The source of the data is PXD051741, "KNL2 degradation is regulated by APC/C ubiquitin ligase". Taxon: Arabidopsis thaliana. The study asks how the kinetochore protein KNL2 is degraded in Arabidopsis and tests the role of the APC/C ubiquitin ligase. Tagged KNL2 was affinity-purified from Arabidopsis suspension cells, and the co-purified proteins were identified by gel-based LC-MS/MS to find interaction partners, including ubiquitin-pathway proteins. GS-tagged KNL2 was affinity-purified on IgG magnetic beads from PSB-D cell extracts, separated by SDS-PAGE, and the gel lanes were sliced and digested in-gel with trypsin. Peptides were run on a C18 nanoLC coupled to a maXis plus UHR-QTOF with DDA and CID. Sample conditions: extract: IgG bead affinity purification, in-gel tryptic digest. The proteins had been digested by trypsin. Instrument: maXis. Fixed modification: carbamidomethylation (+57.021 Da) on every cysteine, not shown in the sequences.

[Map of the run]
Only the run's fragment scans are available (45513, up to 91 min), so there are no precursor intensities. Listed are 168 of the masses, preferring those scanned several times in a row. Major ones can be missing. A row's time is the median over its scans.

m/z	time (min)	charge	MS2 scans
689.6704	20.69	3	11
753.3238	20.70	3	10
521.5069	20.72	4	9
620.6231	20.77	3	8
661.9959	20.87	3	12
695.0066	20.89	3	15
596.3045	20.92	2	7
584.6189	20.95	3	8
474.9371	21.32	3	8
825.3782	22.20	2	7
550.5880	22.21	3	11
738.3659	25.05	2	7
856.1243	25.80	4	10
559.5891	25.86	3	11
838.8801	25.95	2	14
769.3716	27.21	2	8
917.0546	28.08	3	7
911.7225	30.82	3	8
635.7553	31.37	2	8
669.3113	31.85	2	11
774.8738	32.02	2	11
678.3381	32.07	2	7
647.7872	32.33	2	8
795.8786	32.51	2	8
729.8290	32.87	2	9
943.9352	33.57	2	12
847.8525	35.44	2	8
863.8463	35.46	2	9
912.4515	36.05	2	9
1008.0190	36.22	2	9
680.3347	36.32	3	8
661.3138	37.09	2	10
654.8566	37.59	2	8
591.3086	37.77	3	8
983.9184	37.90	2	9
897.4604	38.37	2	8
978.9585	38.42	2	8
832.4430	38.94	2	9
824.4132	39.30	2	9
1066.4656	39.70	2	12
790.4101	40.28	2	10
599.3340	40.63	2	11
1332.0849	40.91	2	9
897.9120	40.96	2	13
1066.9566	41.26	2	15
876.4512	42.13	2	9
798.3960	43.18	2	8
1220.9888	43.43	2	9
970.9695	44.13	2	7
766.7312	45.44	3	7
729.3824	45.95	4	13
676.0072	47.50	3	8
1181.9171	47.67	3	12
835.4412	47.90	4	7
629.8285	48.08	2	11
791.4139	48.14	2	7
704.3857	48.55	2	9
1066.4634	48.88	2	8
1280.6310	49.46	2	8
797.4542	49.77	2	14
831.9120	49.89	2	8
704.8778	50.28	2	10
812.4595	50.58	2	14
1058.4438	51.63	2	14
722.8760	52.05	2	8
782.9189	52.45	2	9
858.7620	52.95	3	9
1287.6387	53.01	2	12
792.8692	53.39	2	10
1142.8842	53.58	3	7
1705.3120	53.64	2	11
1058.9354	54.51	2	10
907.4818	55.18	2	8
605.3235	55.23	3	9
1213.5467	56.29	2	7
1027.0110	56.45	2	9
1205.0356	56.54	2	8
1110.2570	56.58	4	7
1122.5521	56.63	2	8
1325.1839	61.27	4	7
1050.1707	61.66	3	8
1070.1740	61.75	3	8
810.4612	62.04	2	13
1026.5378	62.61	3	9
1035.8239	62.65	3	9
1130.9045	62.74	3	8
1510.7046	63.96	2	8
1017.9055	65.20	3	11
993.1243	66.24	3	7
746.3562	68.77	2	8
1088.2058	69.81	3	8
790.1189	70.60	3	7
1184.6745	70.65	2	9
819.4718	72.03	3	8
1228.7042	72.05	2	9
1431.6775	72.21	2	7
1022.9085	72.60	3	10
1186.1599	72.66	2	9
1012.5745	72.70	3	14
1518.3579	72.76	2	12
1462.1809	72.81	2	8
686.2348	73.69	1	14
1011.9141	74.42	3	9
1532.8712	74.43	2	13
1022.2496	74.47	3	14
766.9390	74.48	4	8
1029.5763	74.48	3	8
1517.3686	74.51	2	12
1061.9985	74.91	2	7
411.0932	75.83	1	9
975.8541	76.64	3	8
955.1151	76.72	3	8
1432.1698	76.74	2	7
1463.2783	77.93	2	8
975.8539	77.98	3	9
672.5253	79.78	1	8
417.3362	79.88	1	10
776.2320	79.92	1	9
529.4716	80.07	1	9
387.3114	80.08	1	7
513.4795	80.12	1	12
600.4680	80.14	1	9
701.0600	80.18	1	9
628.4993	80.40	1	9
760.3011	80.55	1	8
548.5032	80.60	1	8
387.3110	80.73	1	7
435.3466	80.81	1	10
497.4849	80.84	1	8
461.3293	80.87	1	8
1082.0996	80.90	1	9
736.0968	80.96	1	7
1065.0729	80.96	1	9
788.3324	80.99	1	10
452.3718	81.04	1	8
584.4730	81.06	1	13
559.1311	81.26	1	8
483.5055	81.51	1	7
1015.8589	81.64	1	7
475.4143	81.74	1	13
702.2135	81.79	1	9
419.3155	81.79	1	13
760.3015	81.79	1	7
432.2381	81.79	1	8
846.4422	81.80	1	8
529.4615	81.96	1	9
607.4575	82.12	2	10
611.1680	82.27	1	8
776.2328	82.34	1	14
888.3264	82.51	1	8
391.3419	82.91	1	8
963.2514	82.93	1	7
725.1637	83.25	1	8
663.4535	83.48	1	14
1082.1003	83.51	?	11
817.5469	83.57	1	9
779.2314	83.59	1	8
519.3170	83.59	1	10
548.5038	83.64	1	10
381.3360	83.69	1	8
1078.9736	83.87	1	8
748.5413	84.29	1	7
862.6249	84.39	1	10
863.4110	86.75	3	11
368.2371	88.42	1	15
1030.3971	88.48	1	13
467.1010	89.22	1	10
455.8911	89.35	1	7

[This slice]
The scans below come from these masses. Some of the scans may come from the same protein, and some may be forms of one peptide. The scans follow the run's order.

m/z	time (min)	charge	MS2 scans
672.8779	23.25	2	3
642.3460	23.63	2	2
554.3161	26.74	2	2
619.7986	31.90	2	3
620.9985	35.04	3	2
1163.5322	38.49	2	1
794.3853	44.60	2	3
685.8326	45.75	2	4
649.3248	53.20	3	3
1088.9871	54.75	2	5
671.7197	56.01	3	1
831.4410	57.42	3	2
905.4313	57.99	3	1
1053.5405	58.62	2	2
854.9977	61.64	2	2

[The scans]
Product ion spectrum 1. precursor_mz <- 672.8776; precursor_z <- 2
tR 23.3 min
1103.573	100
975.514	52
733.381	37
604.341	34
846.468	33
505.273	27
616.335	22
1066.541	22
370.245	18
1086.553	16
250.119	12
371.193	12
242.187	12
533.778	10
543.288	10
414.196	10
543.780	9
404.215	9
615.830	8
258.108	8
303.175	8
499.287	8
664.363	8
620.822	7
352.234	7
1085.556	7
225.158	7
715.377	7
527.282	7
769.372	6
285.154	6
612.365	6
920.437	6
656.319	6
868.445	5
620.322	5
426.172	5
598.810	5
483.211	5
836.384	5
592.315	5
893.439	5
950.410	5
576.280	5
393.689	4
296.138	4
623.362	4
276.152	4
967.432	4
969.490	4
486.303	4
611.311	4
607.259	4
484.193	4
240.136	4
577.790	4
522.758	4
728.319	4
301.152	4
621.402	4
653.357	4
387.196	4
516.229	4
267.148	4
Call: LKQELEVTTQR
Estimated probability: 99%
Other contenders: none close
Protein: Conserved oligomeric Golgi complex subunit 6 (COG6, Q6NMI3)
Annotated peaks: 225.158 -> b2-NH3, 242.187 -> b2, 258.108 -> QE internal, 303.175 -> y2, 352.234 -> b3-H2O, 370.245 -> b3, 371.193 -> QEL internal, 387.196 -> y3-NH3, 499.287 -> b4, 505.273 -> y4, 543.288 -> y9-H2O++, 543.780 -> y9-NH3++, 604.341 -> y5, 612.365 -> b5, 616.335 -> y10++, 664.363 -> p-NH3++, 715.377 -> y6-H2O, 733.381 -> y6, 846.468 -> y7, 975.514 -> y8, 1085.556 -> y9-H2O, 1086.553 -> y9-NH3, 1103.573 -> y9

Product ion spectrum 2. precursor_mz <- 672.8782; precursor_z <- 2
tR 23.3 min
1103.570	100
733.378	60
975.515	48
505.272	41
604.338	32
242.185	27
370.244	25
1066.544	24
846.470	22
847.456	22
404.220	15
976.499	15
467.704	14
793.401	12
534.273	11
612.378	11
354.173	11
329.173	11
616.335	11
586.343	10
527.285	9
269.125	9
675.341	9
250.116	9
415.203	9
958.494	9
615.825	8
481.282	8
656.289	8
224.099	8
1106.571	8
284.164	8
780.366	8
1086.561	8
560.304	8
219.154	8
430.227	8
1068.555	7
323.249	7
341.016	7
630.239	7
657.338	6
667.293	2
The same precursor as scan 1 and at about the same time. Shared peaks include scan 1's b5, y4, y5, y6, y7, y8, y9 and y10++.
Call: LKQELEVTTQR
Estimated probability: 99%
Other contenders: none close
Protein: Conserved oligomeric Golgi complex subunit 6 (COG6, Q6NMI3)
Annotated peaks: 242.185 -> b2, 370.244 -> b3, 404.220 -> y3, 430.227 -> VTTQ internal, 481.282 -> b4-H2O, 505.272 -> y4, 604.338 -> y5, 612.378 -> b5, 616.335 -> y10++, 733.378 -> y6, 846.470 -> y7, 958.494 -> y8-NH3, 975.515 -> y8, 1086.561 -> y9-NH3, 1103.570 -> y9

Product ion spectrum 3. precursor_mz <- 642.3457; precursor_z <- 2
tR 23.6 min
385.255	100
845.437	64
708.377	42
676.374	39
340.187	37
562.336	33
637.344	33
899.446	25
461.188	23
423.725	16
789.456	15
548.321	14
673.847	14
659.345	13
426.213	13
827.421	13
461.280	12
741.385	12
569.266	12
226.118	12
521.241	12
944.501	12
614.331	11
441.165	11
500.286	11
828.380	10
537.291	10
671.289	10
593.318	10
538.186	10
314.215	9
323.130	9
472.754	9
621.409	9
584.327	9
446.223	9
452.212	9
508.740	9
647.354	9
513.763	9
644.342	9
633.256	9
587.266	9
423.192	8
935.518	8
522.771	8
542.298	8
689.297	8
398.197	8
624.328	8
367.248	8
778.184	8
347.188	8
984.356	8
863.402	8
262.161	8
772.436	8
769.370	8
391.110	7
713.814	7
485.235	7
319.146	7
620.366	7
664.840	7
Call: PIEVHAHDPLR
Estimated probability: 99%
Other contenders: none close
Protein: Conserved oligomeric Golgi complex subunit 6 (COG6, Q6NMI3)
Annotated peaks: 340.187 -> b3, 367.248 -> y3-H2O, 385.255 -> y3, 461.188 -> HAHD internal, 472.754 -> y8++, 500.286 -> y4, 637.344 -> y5, 647.354 -> b6, 708.377 -> y6, 827.421 -> y7-H2O, 845.437 -> y7, 899.446 -> b8, 944.501 -> y8

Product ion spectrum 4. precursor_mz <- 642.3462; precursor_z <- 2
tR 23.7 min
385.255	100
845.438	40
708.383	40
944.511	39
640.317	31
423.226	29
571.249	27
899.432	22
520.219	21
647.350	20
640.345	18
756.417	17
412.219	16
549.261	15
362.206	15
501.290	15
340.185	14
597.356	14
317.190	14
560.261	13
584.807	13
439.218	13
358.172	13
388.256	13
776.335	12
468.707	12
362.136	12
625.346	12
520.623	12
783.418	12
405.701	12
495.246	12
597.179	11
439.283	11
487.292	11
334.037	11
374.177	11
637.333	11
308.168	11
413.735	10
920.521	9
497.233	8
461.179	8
The same precursor as scan 3 and at about the same time. The peaks in common include scan 3's b3, b6, b8, y3, y5, y6, y7 and y8.
Call: PIEVHAHDPLR
Estimated probability: 99%
Other contenders: none close
Protein: Conserved oligomeric Golgi complex subunit 6 (COG6, Q6NMI3)
Annotated peaks: 340.185 -> b3, 385.255 -> y3, 423.226 -> y7++, 584.807 -> y10-H2O++, 637.333 -> y5, 647.350 -> b6, 708.383 -> y6, 845.438 -> y7, 899.432 -> b8, 944.511 -> y8

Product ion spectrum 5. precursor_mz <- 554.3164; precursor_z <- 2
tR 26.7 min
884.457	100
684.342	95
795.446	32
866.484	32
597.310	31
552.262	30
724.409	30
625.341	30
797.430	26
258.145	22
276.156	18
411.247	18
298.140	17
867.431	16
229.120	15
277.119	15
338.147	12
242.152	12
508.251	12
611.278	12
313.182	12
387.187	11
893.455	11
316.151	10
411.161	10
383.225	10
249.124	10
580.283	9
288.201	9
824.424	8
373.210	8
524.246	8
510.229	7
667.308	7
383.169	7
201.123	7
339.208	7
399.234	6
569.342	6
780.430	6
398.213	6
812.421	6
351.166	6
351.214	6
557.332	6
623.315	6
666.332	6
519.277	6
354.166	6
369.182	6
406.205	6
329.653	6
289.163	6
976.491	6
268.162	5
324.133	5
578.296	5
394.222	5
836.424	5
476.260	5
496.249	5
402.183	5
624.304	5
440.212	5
Call: AGLAAVAHEIR
Estimated probability: 99%
Other contenders: none close
Protein: Interactor of constitutive active ROPs 3 (ICR3, Q9LSS5)
Annotated peaks: 242.152 -> b3, 288.201 -> y2, 399.234 -> y3-H2O, 625.341 -> y5, 724.409 -> y6, 795.446 -> y7, 866.484 -> y8

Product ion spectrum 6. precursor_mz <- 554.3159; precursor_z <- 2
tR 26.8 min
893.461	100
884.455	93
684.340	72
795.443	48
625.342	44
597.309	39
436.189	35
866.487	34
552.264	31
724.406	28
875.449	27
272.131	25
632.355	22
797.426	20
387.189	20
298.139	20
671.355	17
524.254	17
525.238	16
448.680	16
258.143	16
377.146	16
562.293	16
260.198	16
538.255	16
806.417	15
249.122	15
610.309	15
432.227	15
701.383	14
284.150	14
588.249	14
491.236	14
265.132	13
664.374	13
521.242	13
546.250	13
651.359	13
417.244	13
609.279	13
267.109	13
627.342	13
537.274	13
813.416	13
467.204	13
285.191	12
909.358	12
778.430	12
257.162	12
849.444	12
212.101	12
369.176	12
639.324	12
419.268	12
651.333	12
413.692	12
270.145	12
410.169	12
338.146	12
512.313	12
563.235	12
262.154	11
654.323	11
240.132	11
The same precursor as scan 5 and at about the same time. Recurring here: that scan's y5, y6, y7 and y8.
Call: AGLAAVAHEIR
Estimated probability: 99%
Other contenders: none close
Protein: Interactor of constitutive active ROPs 3 (ICR3, Q9LSS5)
Annotated peaks: 417.244 -> y3, 537.274 -> y4-NH3, 625.342 -> y5, 724.406 -> y6, 795.443 -> y7, 849.444 -> y8-NH3, 866.487 -> y8

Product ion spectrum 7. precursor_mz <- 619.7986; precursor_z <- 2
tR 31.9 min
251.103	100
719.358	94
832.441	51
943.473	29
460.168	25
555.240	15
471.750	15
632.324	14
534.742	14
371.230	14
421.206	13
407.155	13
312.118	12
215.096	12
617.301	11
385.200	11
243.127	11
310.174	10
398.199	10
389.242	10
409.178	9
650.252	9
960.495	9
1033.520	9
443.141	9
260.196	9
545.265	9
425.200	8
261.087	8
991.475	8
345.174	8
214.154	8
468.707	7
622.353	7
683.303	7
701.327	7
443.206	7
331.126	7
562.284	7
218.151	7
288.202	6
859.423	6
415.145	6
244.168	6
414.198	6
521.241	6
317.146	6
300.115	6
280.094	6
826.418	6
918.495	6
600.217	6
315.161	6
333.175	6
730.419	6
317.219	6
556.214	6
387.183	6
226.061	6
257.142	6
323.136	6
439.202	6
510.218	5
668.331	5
Call: DYQLSNEEIK
Estimated probability: 99%
Other contenders: none close
Protein: Conserved oligomeric Golgi complex subunit 6 (COG6, Q6NMI3)
Annotated peaks: 251.103 -> a2, 260.196 -> y2, 261.087 -> b2-H2O, 331.126 -> SNE internal, 371.230 -> y3-H2O, 389.242 -> y3, 407.155 -> b3, 460.168 -> SNEE internal, 471.750 -> y8-H2O++, 562.284 -> y9++, 632.324 -> y5, 719.358 -> y6, 832.441 -> y7, 943.473 -> y8-NH3, 960.495 -> y8

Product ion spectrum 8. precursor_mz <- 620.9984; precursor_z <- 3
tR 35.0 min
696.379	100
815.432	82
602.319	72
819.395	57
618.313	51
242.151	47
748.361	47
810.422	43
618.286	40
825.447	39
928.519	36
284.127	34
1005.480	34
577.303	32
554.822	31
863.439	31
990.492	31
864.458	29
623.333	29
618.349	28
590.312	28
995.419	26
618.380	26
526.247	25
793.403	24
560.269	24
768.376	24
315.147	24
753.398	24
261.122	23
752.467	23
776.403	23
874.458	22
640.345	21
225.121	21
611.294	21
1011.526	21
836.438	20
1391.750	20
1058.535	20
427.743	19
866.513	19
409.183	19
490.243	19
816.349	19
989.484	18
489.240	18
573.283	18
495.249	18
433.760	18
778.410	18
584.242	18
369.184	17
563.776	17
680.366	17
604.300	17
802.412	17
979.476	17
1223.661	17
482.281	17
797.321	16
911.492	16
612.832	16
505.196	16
Call: LQNNPADLENHEILLK
Estimated probability: 99%
Other contenders: none close
Protein: Interactor of constitutive active ROPs 3 (ICR3, Q9LSS5)
Annotated peaks: 225.121 -> b2-NH3, 242.151 -> b2, 433.760 -> y7++, 526.247 -> PADLE internal, 554.822 -> y9++, 696.379 -> y12++, 752.467 -> y6, 753.398 -> y13++, 810.422 -> y14++, 866.513 -> y7, 874.458 -> y15++, 1223.661 -> y10, 1391.750 -> y12

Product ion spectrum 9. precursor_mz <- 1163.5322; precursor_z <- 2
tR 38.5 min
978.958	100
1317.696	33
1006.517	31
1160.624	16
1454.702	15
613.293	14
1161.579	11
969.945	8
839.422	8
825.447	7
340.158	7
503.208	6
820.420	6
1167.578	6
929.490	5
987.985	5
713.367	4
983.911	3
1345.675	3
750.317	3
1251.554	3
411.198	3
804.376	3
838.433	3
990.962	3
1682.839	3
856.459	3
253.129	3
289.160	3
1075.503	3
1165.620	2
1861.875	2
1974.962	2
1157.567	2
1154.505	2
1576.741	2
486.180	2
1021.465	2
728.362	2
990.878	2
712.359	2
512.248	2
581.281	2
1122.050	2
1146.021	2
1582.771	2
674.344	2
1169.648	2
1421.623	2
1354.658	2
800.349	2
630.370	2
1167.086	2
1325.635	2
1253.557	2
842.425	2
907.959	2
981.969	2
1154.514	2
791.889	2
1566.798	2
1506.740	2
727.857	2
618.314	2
Call: LEESQNQFVETSALEEETDK
Estimated probability: 60%
Other contenders: none close
Protein: Interactor of constitutive active ROPs 3 (ICR3, Q9LSS5), if the peptide is right
Annotated peaks: 750.317 -> y6, 804.376 -> y14-H2O++, 1021.465 -> y9, 1075.503 -> b9, 1154.514 -> p-H2O++, 1251.554 -> y11, 1576.741 -> b14

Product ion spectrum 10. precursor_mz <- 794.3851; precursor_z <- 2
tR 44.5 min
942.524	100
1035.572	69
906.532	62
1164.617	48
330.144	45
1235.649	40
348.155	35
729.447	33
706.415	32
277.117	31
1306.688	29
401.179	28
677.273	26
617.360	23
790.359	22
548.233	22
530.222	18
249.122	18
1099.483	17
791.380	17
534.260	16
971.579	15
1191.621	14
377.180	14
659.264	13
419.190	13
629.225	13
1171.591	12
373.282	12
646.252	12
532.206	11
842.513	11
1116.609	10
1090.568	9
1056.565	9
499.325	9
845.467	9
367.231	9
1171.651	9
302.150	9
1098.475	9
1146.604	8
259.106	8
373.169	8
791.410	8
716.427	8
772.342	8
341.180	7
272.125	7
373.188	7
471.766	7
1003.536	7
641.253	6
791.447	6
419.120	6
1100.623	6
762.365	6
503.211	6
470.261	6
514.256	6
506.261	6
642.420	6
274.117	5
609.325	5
Call: LGDMDNPEVSELLR
Estimated probability: 90%
Other contenders: none close
Protein: a variant or close relative of Conserved oligomeric Golgi complex subunit 6 (COG6, Q6NMI3)
Annotated peaks: 471.766 -> y8++, 532.206 -> b5, 617.360 -> y5, 629.225 -> b6-NH3, 646.252 -> b6, 716.427 -> y6, 845.467 -> y7, 942.524 -> y8, 1056.565 -> y9, 1171.591 -> y10

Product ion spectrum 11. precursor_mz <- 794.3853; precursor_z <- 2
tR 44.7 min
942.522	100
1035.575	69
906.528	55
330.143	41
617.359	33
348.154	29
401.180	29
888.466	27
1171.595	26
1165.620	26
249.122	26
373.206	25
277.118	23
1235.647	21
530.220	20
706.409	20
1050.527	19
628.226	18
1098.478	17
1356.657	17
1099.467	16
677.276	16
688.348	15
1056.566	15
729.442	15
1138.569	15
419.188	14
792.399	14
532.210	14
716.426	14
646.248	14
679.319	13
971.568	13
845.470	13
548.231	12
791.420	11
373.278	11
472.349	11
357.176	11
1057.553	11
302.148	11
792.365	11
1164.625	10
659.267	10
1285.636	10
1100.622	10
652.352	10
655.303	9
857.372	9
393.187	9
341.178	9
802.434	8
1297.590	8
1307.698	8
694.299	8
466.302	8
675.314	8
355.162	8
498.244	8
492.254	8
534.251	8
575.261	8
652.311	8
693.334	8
The same precursor as scan 10 and at about the same time. Shared peaks include scan 10's b5, b6, y5, y6, y7, y8, y9 and y10.
Call: LGDMDNPEVSELLR
Estimated probability: 90%
Other contenders: none close
Protein: a variant or close relative of Conserved oligomeric Golgi complex subunit 6 (COG6, Q6NMI3)
Annotated peaks: 532.210 -> b5, 617.359 -> y5, 646.248 -> b6, 716.426 -> y6, 845.470 -> y7, 942.522 -> y8, 1056.566 -> y9, 1171.595 -> y10

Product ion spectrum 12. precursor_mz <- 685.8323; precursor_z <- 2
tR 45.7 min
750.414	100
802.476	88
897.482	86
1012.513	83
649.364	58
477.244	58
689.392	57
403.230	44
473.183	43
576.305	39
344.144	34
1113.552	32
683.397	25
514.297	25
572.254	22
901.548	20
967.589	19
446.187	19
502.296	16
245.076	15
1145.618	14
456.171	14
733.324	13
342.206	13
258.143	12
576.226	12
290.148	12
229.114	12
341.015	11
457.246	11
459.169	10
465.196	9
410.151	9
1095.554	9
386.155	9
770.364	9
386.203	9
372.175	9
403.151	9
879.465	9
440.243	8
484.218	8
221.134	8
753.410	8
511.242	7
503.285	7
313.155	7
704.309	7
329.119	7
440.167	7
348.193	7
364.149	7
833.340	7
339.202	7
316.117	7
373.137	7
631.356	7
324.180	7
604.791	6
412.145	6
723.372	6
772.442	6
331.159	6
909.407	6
Call: AGETDFTFVLDR
Estimated probability: 99%
Other contenders: none close
Protein: a variant or close relative of Conserved oligomeric Golgi complex subunit 6 (COG6, Q6NMI3)
Annotated peaks: 290.148 -> y2, 348.193 -> TFV internal, 364.149 -> TDF internal, 386.203 -> y3-NH3, 403.230 -> y3, 440.243 -> y7-H2O++, 456.171 -> b5-H2O, 465.196 -> TDFT internal, 502.296 -> y4, 631.356 -> y5-H2O, 649.364 -> y5, 750.414 -> y6, 879.465 -> y7-H2O, 897.482 -> y7, 1012.513 -> y8, 1095.554 -> y9-H2O, 1113.552 -> y9

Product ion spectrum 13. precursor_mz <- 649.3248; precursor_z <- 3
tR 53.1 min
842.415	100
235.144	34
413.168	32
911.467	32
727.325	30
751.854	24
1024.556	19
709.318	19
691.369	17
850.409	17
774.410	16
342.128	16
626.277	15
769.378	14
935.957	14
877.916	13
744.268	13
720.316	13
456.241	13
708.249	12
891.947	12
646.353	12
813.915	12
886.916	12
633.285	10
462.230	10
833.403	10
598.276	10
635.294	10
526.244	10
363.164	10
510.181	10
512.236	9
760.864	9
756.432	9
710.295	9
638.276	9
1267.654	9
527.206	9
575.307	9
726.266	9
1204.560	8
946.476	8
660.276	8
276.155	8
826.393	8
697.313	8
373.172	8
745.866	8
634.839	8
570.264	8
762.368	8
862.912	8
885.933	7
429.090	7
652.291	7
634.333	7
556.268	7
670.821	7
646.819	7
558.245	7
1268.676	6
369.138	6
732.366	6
Call: YVGDMLGWLHQALASER
Estimated probability: 99%
Other contenders: none close
Protein: Conserved oligomeric Golgi complex subunit 6 (COG6, Q6NMI3)
Annotated peaks: 235.144 -> a2, 456.241 -> y8++, 462.230 -> y4, 575.307 -> y5, 634.333 -> y11++, 634.839 -> y11++ isotope, 646.353 -> y6, 769.378 -> b14-H2O++, 774.410 -> y7, 813.915 -> y14++, 833.403 -> y15-H2O++, 842.415 -> y15++, 877.916 -> b16-NH3++, 891.947 -> y16++, 911.467 -> y8, 1024.556 -> y9, 1267.654 -> y11

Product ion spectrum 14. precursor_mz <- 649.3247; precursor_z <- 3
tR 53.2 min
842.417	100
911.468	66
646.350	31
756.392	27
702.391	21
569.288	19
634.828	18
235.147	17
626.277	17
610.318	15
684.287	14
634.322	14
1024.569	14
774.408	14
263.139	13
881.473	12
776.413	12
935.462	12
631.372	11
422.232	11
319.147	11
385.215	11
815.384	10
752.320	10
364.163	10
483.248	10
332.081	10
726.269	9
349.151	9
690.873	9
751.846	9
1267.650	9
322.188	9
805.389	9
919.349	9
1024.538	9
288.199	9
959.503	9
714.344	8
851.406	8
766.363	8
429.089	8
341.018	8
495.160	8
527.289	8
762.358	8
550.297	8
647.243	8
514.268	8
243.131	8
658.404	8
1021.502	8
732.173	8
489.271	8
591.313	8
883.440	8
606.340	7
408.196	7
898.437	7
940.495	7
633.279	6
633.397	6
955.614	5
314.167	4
Same precursor as scan 13 and at about the same time. Shared peaks include scan 13's y6, y7, y8, y11 and y15++.
Call: YVGDMLGWLHQALASER
Estimated probability: 99%
Other contenders: none close
Protein: Conserved oligomeric Golgi complex subunit 6 (COG6, Q6NMI3)
Annotated peaks: 235.147 -> a2, 263.139 -> b2, 646.350 -> y6, 690.873 -> y12++, 756.392 -> y13++, 774.408 -> y7, 805.389 -> y14-NH3++, 842.417 -> y15++, 883.440 -> y16-NH3++, 911.468 -> y8, 1267.650 -> y11

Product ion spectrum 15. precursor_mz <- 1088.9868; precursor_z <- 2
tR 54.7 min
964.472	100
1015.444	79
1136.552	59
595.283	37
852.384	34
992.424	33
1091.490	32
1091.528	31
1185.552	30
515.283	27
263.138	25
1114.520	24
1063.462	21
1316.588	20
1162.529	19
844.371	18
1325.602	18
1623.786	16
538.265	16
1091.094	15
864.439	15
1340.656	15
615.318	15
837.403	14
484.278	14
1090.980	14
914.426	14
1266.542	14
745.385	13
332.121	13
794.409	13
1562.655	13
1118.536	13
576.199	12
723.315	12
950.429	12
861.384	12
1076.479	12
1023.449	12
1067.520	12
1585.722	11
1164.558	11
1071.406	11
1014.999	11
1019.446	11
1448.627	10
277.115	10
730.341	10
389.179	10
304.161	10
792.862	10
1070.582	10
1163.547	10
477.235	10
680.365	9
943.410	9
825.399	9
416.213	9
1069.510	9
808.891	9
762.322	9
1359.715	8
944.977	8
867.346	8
Call: AGLELMDMMAVYQEGAYER
Estimated probability: 99%
Other contenders: none close
Protein: Conserved oligomeric Golgi complex subunit 6 (COG6, Q6NMI3)
Annotated peaks: 304.161 -> y2, 484.278 -> b5, 538.265 -> y4, 595.283 -> y5, 615.318 -> b6, 730.341 -> b7, 852.384 -> y7, 861.384 -> b8, 992.424 -> b9, 1015.444 -> y8, 1063.462 -> b10, 1114.520 -> y9, 1162.529 -> b11, 1185.552 -> y10, 1316.588 -> y11, 1325.602 -> b12, 1562.655 -> y13

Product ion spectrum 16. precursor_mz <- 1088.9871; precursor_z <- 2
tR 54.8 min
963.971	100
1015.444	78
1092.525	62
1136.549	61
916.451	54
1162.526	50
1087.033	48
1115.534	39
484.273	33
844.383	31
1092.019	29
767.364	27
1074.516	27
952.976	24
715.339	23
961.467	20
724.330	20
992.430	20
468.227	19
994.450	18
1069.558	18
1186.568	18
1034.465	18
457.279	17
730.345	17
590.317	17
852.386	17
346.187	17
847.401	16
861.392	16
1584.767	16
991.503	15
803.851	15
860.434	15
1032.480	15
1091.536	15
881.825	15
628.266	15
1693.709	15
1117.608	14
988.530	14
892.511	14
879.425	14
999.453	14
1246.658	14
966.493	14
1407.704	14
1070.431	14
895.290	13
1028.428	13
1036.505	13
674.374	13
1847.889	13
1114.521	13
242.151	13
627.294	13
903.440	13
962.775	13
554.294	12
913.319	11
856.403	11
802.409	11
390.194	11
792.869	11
The same precursor as scan 15 and at about the same time. The peaks in common include that scan's b5, b7, b8, b9, b11, y7, y8 and y9.
Call: AGLELMDMMAVYQEGAYER
Estimated probability: 99%
Other contenders: none close
Protein: Conserved oligomeric Golgi complex subunit 6 (COG6, Q6NMI3)
Annotated peaks: 242.151 -> b3, 484.273 -> b5, 724.330 -> y6, 730.345 -> b7, 852.386 -> y7, 861.392 -> b8, 992.430 -> b9, 1015.444 -> y8, 1114.521 -> y9, 1162.526 -> b11, 1693.709 -> y14

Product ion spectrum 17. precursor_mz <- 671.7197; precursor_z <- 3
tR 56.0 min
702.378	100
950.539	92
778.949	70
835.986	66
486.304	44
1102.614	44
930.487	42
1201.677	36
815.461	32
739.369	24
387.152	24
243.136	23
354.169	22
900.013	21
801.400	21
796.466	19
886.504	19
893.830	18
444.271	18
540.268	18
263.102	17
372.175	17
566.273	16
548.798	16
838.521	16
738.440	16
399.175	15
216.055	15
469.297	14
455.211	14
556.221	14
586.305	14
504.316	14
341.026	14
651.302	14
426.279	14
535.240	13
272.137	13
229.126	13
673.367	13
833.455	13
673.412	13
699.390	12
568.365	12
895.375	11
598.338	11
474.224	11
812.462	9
Call: ITELELLVSQLQEELKK
Estimated probability: 95%
Other contenders: none close
Protein: Interactor of constitutive active ROPs 3 (ICR3, Q9LSS5)
Annotated peaks: 354.169 -> ELE-H2O internal, 372.175 -> ELE internal, 387.152 -> QEE internal, 444.271 -> y7++, 586.305 -> b5, 699.390 -> b6, 778.949 -> y13++, 900.013 -> y15++, 950.539 -> y16++, 1102.614 -> y9, 1201.677 -> y10

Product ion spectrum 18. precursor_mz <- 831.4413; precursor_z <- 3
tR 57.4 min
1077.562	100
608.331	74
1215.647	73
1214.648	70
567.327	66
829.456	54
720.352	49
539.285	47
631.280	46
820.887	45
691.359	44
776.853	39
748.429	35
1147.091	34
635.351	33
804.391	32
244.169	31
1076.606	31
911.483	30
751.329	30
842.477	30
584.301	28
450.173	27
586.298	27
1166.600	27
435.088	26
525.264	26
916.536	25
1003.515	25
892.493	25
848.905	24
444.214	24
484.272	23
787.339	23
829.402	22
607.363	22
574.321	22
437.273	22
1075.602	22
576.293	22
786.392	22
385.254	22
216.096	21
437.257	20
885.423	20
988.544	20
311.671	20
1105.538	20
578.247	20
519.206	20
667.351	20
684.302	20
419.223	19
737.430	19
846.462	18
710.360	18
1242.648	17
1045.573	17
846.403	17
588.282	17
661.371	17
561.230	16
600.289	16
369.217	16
Call: AFFGLVLGSEGSLPEFEQIQVPK
Estimated probability: 90%
Other contenders: none close
Protein: Conserved oligomeric Golgi complex subunit 6 (COG6, Q6NMI3)
Annotated peaks: 244.169 -> y2, 607.363 -> a6, 635.351 -> b6, 748.429 -> b7, 892.493 -> b9, 988.544 -> y8, 1003.515 -> b10-H2O, 1214.648 -> y10, 1215.647 -> y10 isotope

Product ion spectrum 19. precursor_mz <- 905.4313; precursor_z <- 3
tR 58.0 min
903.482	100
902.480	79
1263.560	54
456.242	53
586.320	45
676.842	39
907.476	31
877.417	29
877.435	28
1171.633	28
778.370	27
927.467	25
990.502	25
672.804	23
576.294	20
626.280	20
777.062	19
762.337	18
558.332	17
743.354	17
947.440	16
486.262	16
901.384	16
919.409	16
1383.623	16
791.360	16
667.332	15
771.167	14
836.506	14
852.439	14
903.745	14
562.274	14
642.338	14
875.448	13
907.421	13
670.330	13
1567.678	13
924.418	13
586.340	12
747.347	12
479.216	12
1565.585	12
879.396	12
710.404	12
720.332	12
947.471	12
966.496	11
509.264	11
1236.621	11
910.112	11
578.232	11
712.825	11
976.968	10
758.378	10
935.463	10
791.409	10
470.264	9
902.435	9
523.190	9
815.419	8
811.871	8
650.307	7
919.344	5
Call: TLAEAYEVIYQAVTDQQN(deam)GYPDPK
Estimated probability: 80%
Other contenders: none close
Protein: Conserved oligomeric Golgi complex subunit 6 (COG6, Q6NMI3), if the peptide is right
Annotated peaks: 456.242 -> y4, 486.262 -> b5, 672.804 -> y12-H2O++, 778.370 -> b7, 791.360 -> y7, 877.435 -> b8, 919.409 -> y8, 990.502 -> b9, 1263.560 -> y11

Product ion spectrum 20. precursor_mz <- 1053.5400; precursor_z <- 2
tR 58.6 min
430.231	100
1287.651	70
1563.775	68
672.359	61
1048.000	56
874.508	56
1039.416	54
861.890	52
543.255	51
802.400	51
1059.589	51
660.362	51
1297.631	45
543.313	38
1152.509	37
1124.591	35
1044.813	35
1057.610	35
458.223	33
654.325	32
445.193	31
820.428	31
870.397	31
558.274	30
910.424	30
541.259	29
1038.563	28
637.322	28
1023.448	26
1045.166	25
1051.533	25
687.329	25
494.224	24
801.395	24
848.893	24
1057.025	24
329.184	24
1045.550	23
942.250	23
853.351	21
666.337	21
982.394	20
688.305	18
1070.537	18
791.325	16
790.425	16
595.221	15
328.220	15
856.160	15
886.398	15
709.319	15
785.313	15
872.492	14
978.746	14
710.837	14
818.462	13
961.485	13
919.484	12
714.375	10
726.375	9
Call: LTNTLEFYSYTISDLLGR
Estimated probability: 90%
Other contenders: none close
Protein: Conserved oligomeric Golgi complex subunit 6 (COG6, Q6NMI3)
Annotated peaks: 329.184 -> b3, 430.231 -> b4, 458.223 -> NTLE internal, 543.313 -> b5, 660.362 -> y6, 672.359 -> b6, 802.400 -> b7-NH3, 874.508 -> y8, 1124.591 -> y10, 1287.651 -> y11, 1563.775 -> y13

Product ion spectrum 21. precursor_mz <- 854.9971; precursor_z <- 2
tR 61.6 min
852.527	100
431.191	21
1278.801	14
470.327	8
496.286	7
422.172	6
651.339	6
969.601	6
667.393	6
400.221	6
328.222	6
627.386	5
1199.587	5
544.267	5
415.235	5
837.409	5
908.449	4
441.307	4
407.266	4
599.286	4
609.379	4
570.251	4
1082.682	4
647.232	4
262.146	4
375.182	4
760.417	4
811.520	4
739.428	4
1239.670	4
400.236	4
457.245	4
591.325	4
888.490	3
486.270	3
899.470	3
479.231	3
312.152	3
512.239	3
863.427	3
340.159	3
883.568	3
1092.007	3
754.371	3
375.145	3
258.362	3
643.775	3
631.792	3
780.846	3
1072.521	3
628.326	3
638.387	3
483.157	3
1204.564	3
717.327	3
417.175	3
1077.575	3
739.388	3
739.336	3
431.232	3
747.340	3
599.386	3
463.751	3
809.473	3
Call: PAFDPVLSALLDPIIK
Estimated probability: 60%
Other contenders: none close
Protein: Conserved oligomeric Golgi complex subunit 6 (COG6, Q6NMI3), if the peptide is right
Annotated peaks: 431.191 -> b4, 470.327 -> y4, 811.520 -> y7, 969.601 -> y9, 1082.682 -> y10, 1239.670 -> b12, 1278.801 -> y12

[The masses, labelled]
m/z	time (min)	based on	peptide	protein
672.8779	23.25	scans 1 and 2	LKQELEVTTQR	COG6
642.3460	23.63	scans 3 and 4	PIEVHAHDPLR	COG6
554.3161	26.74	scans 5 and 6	AGLAAVAHEIR	ICR3
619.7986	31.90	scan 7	DYQLSNEEIK	COG6
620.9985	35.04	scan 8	LQNNPADLENHEILLK	ICR3
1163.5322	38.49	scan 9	LEESQNQFVETSALEEETDK (uncertain)	ICR3, if the peptide is right
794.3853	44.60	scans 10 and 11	LGDMDNPEVSELLR	a variant or close relative of COG6
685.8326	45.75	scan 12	AGETDFTFVLDR	a variant or close relative of COG6
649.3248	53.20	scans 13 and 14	YVGDMLGWLHQALASER	COG6
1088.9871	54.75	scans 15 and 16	AGLELMDMMAVYQEGAYER	COG6
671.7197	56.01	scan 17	ITELELLVSQLQEELKK	ICR3
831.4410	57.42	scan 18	AFFGLVLGSEGSLPEFEQIQVPK	COG6
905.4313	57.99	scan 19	TLAEAYEVIYQAVTDQQN(deam)GYPDPK (uncertain)	COG6, if the peptide is right
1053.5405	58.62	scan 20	LTNTLEFYSYTISDLLGR	COG6
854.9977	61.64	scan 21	PAFDPVLSALLDPIIK (uncertain)	COG6, if the peptide is right

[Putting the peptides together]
- Scans 1, 2, 3, 4, 7, 10, 11, 12, 13, 14, 15, 16, 18 and 20: 9 peptides of Conserved oligomeric Golgi complex subunit 6 (COG6, Q6NMI3) or of its close relatives. Scans 19 and 21 may belong here too.
- Scans 5, 6, 8 and 17: 3 peptides of Interactor of constitutive active ROPs 3 (ICR3, Q9LSS5). These scans cover residues 72-88, 165-175 and 289-304 of its 564 residues. Scan 9 may belong here too.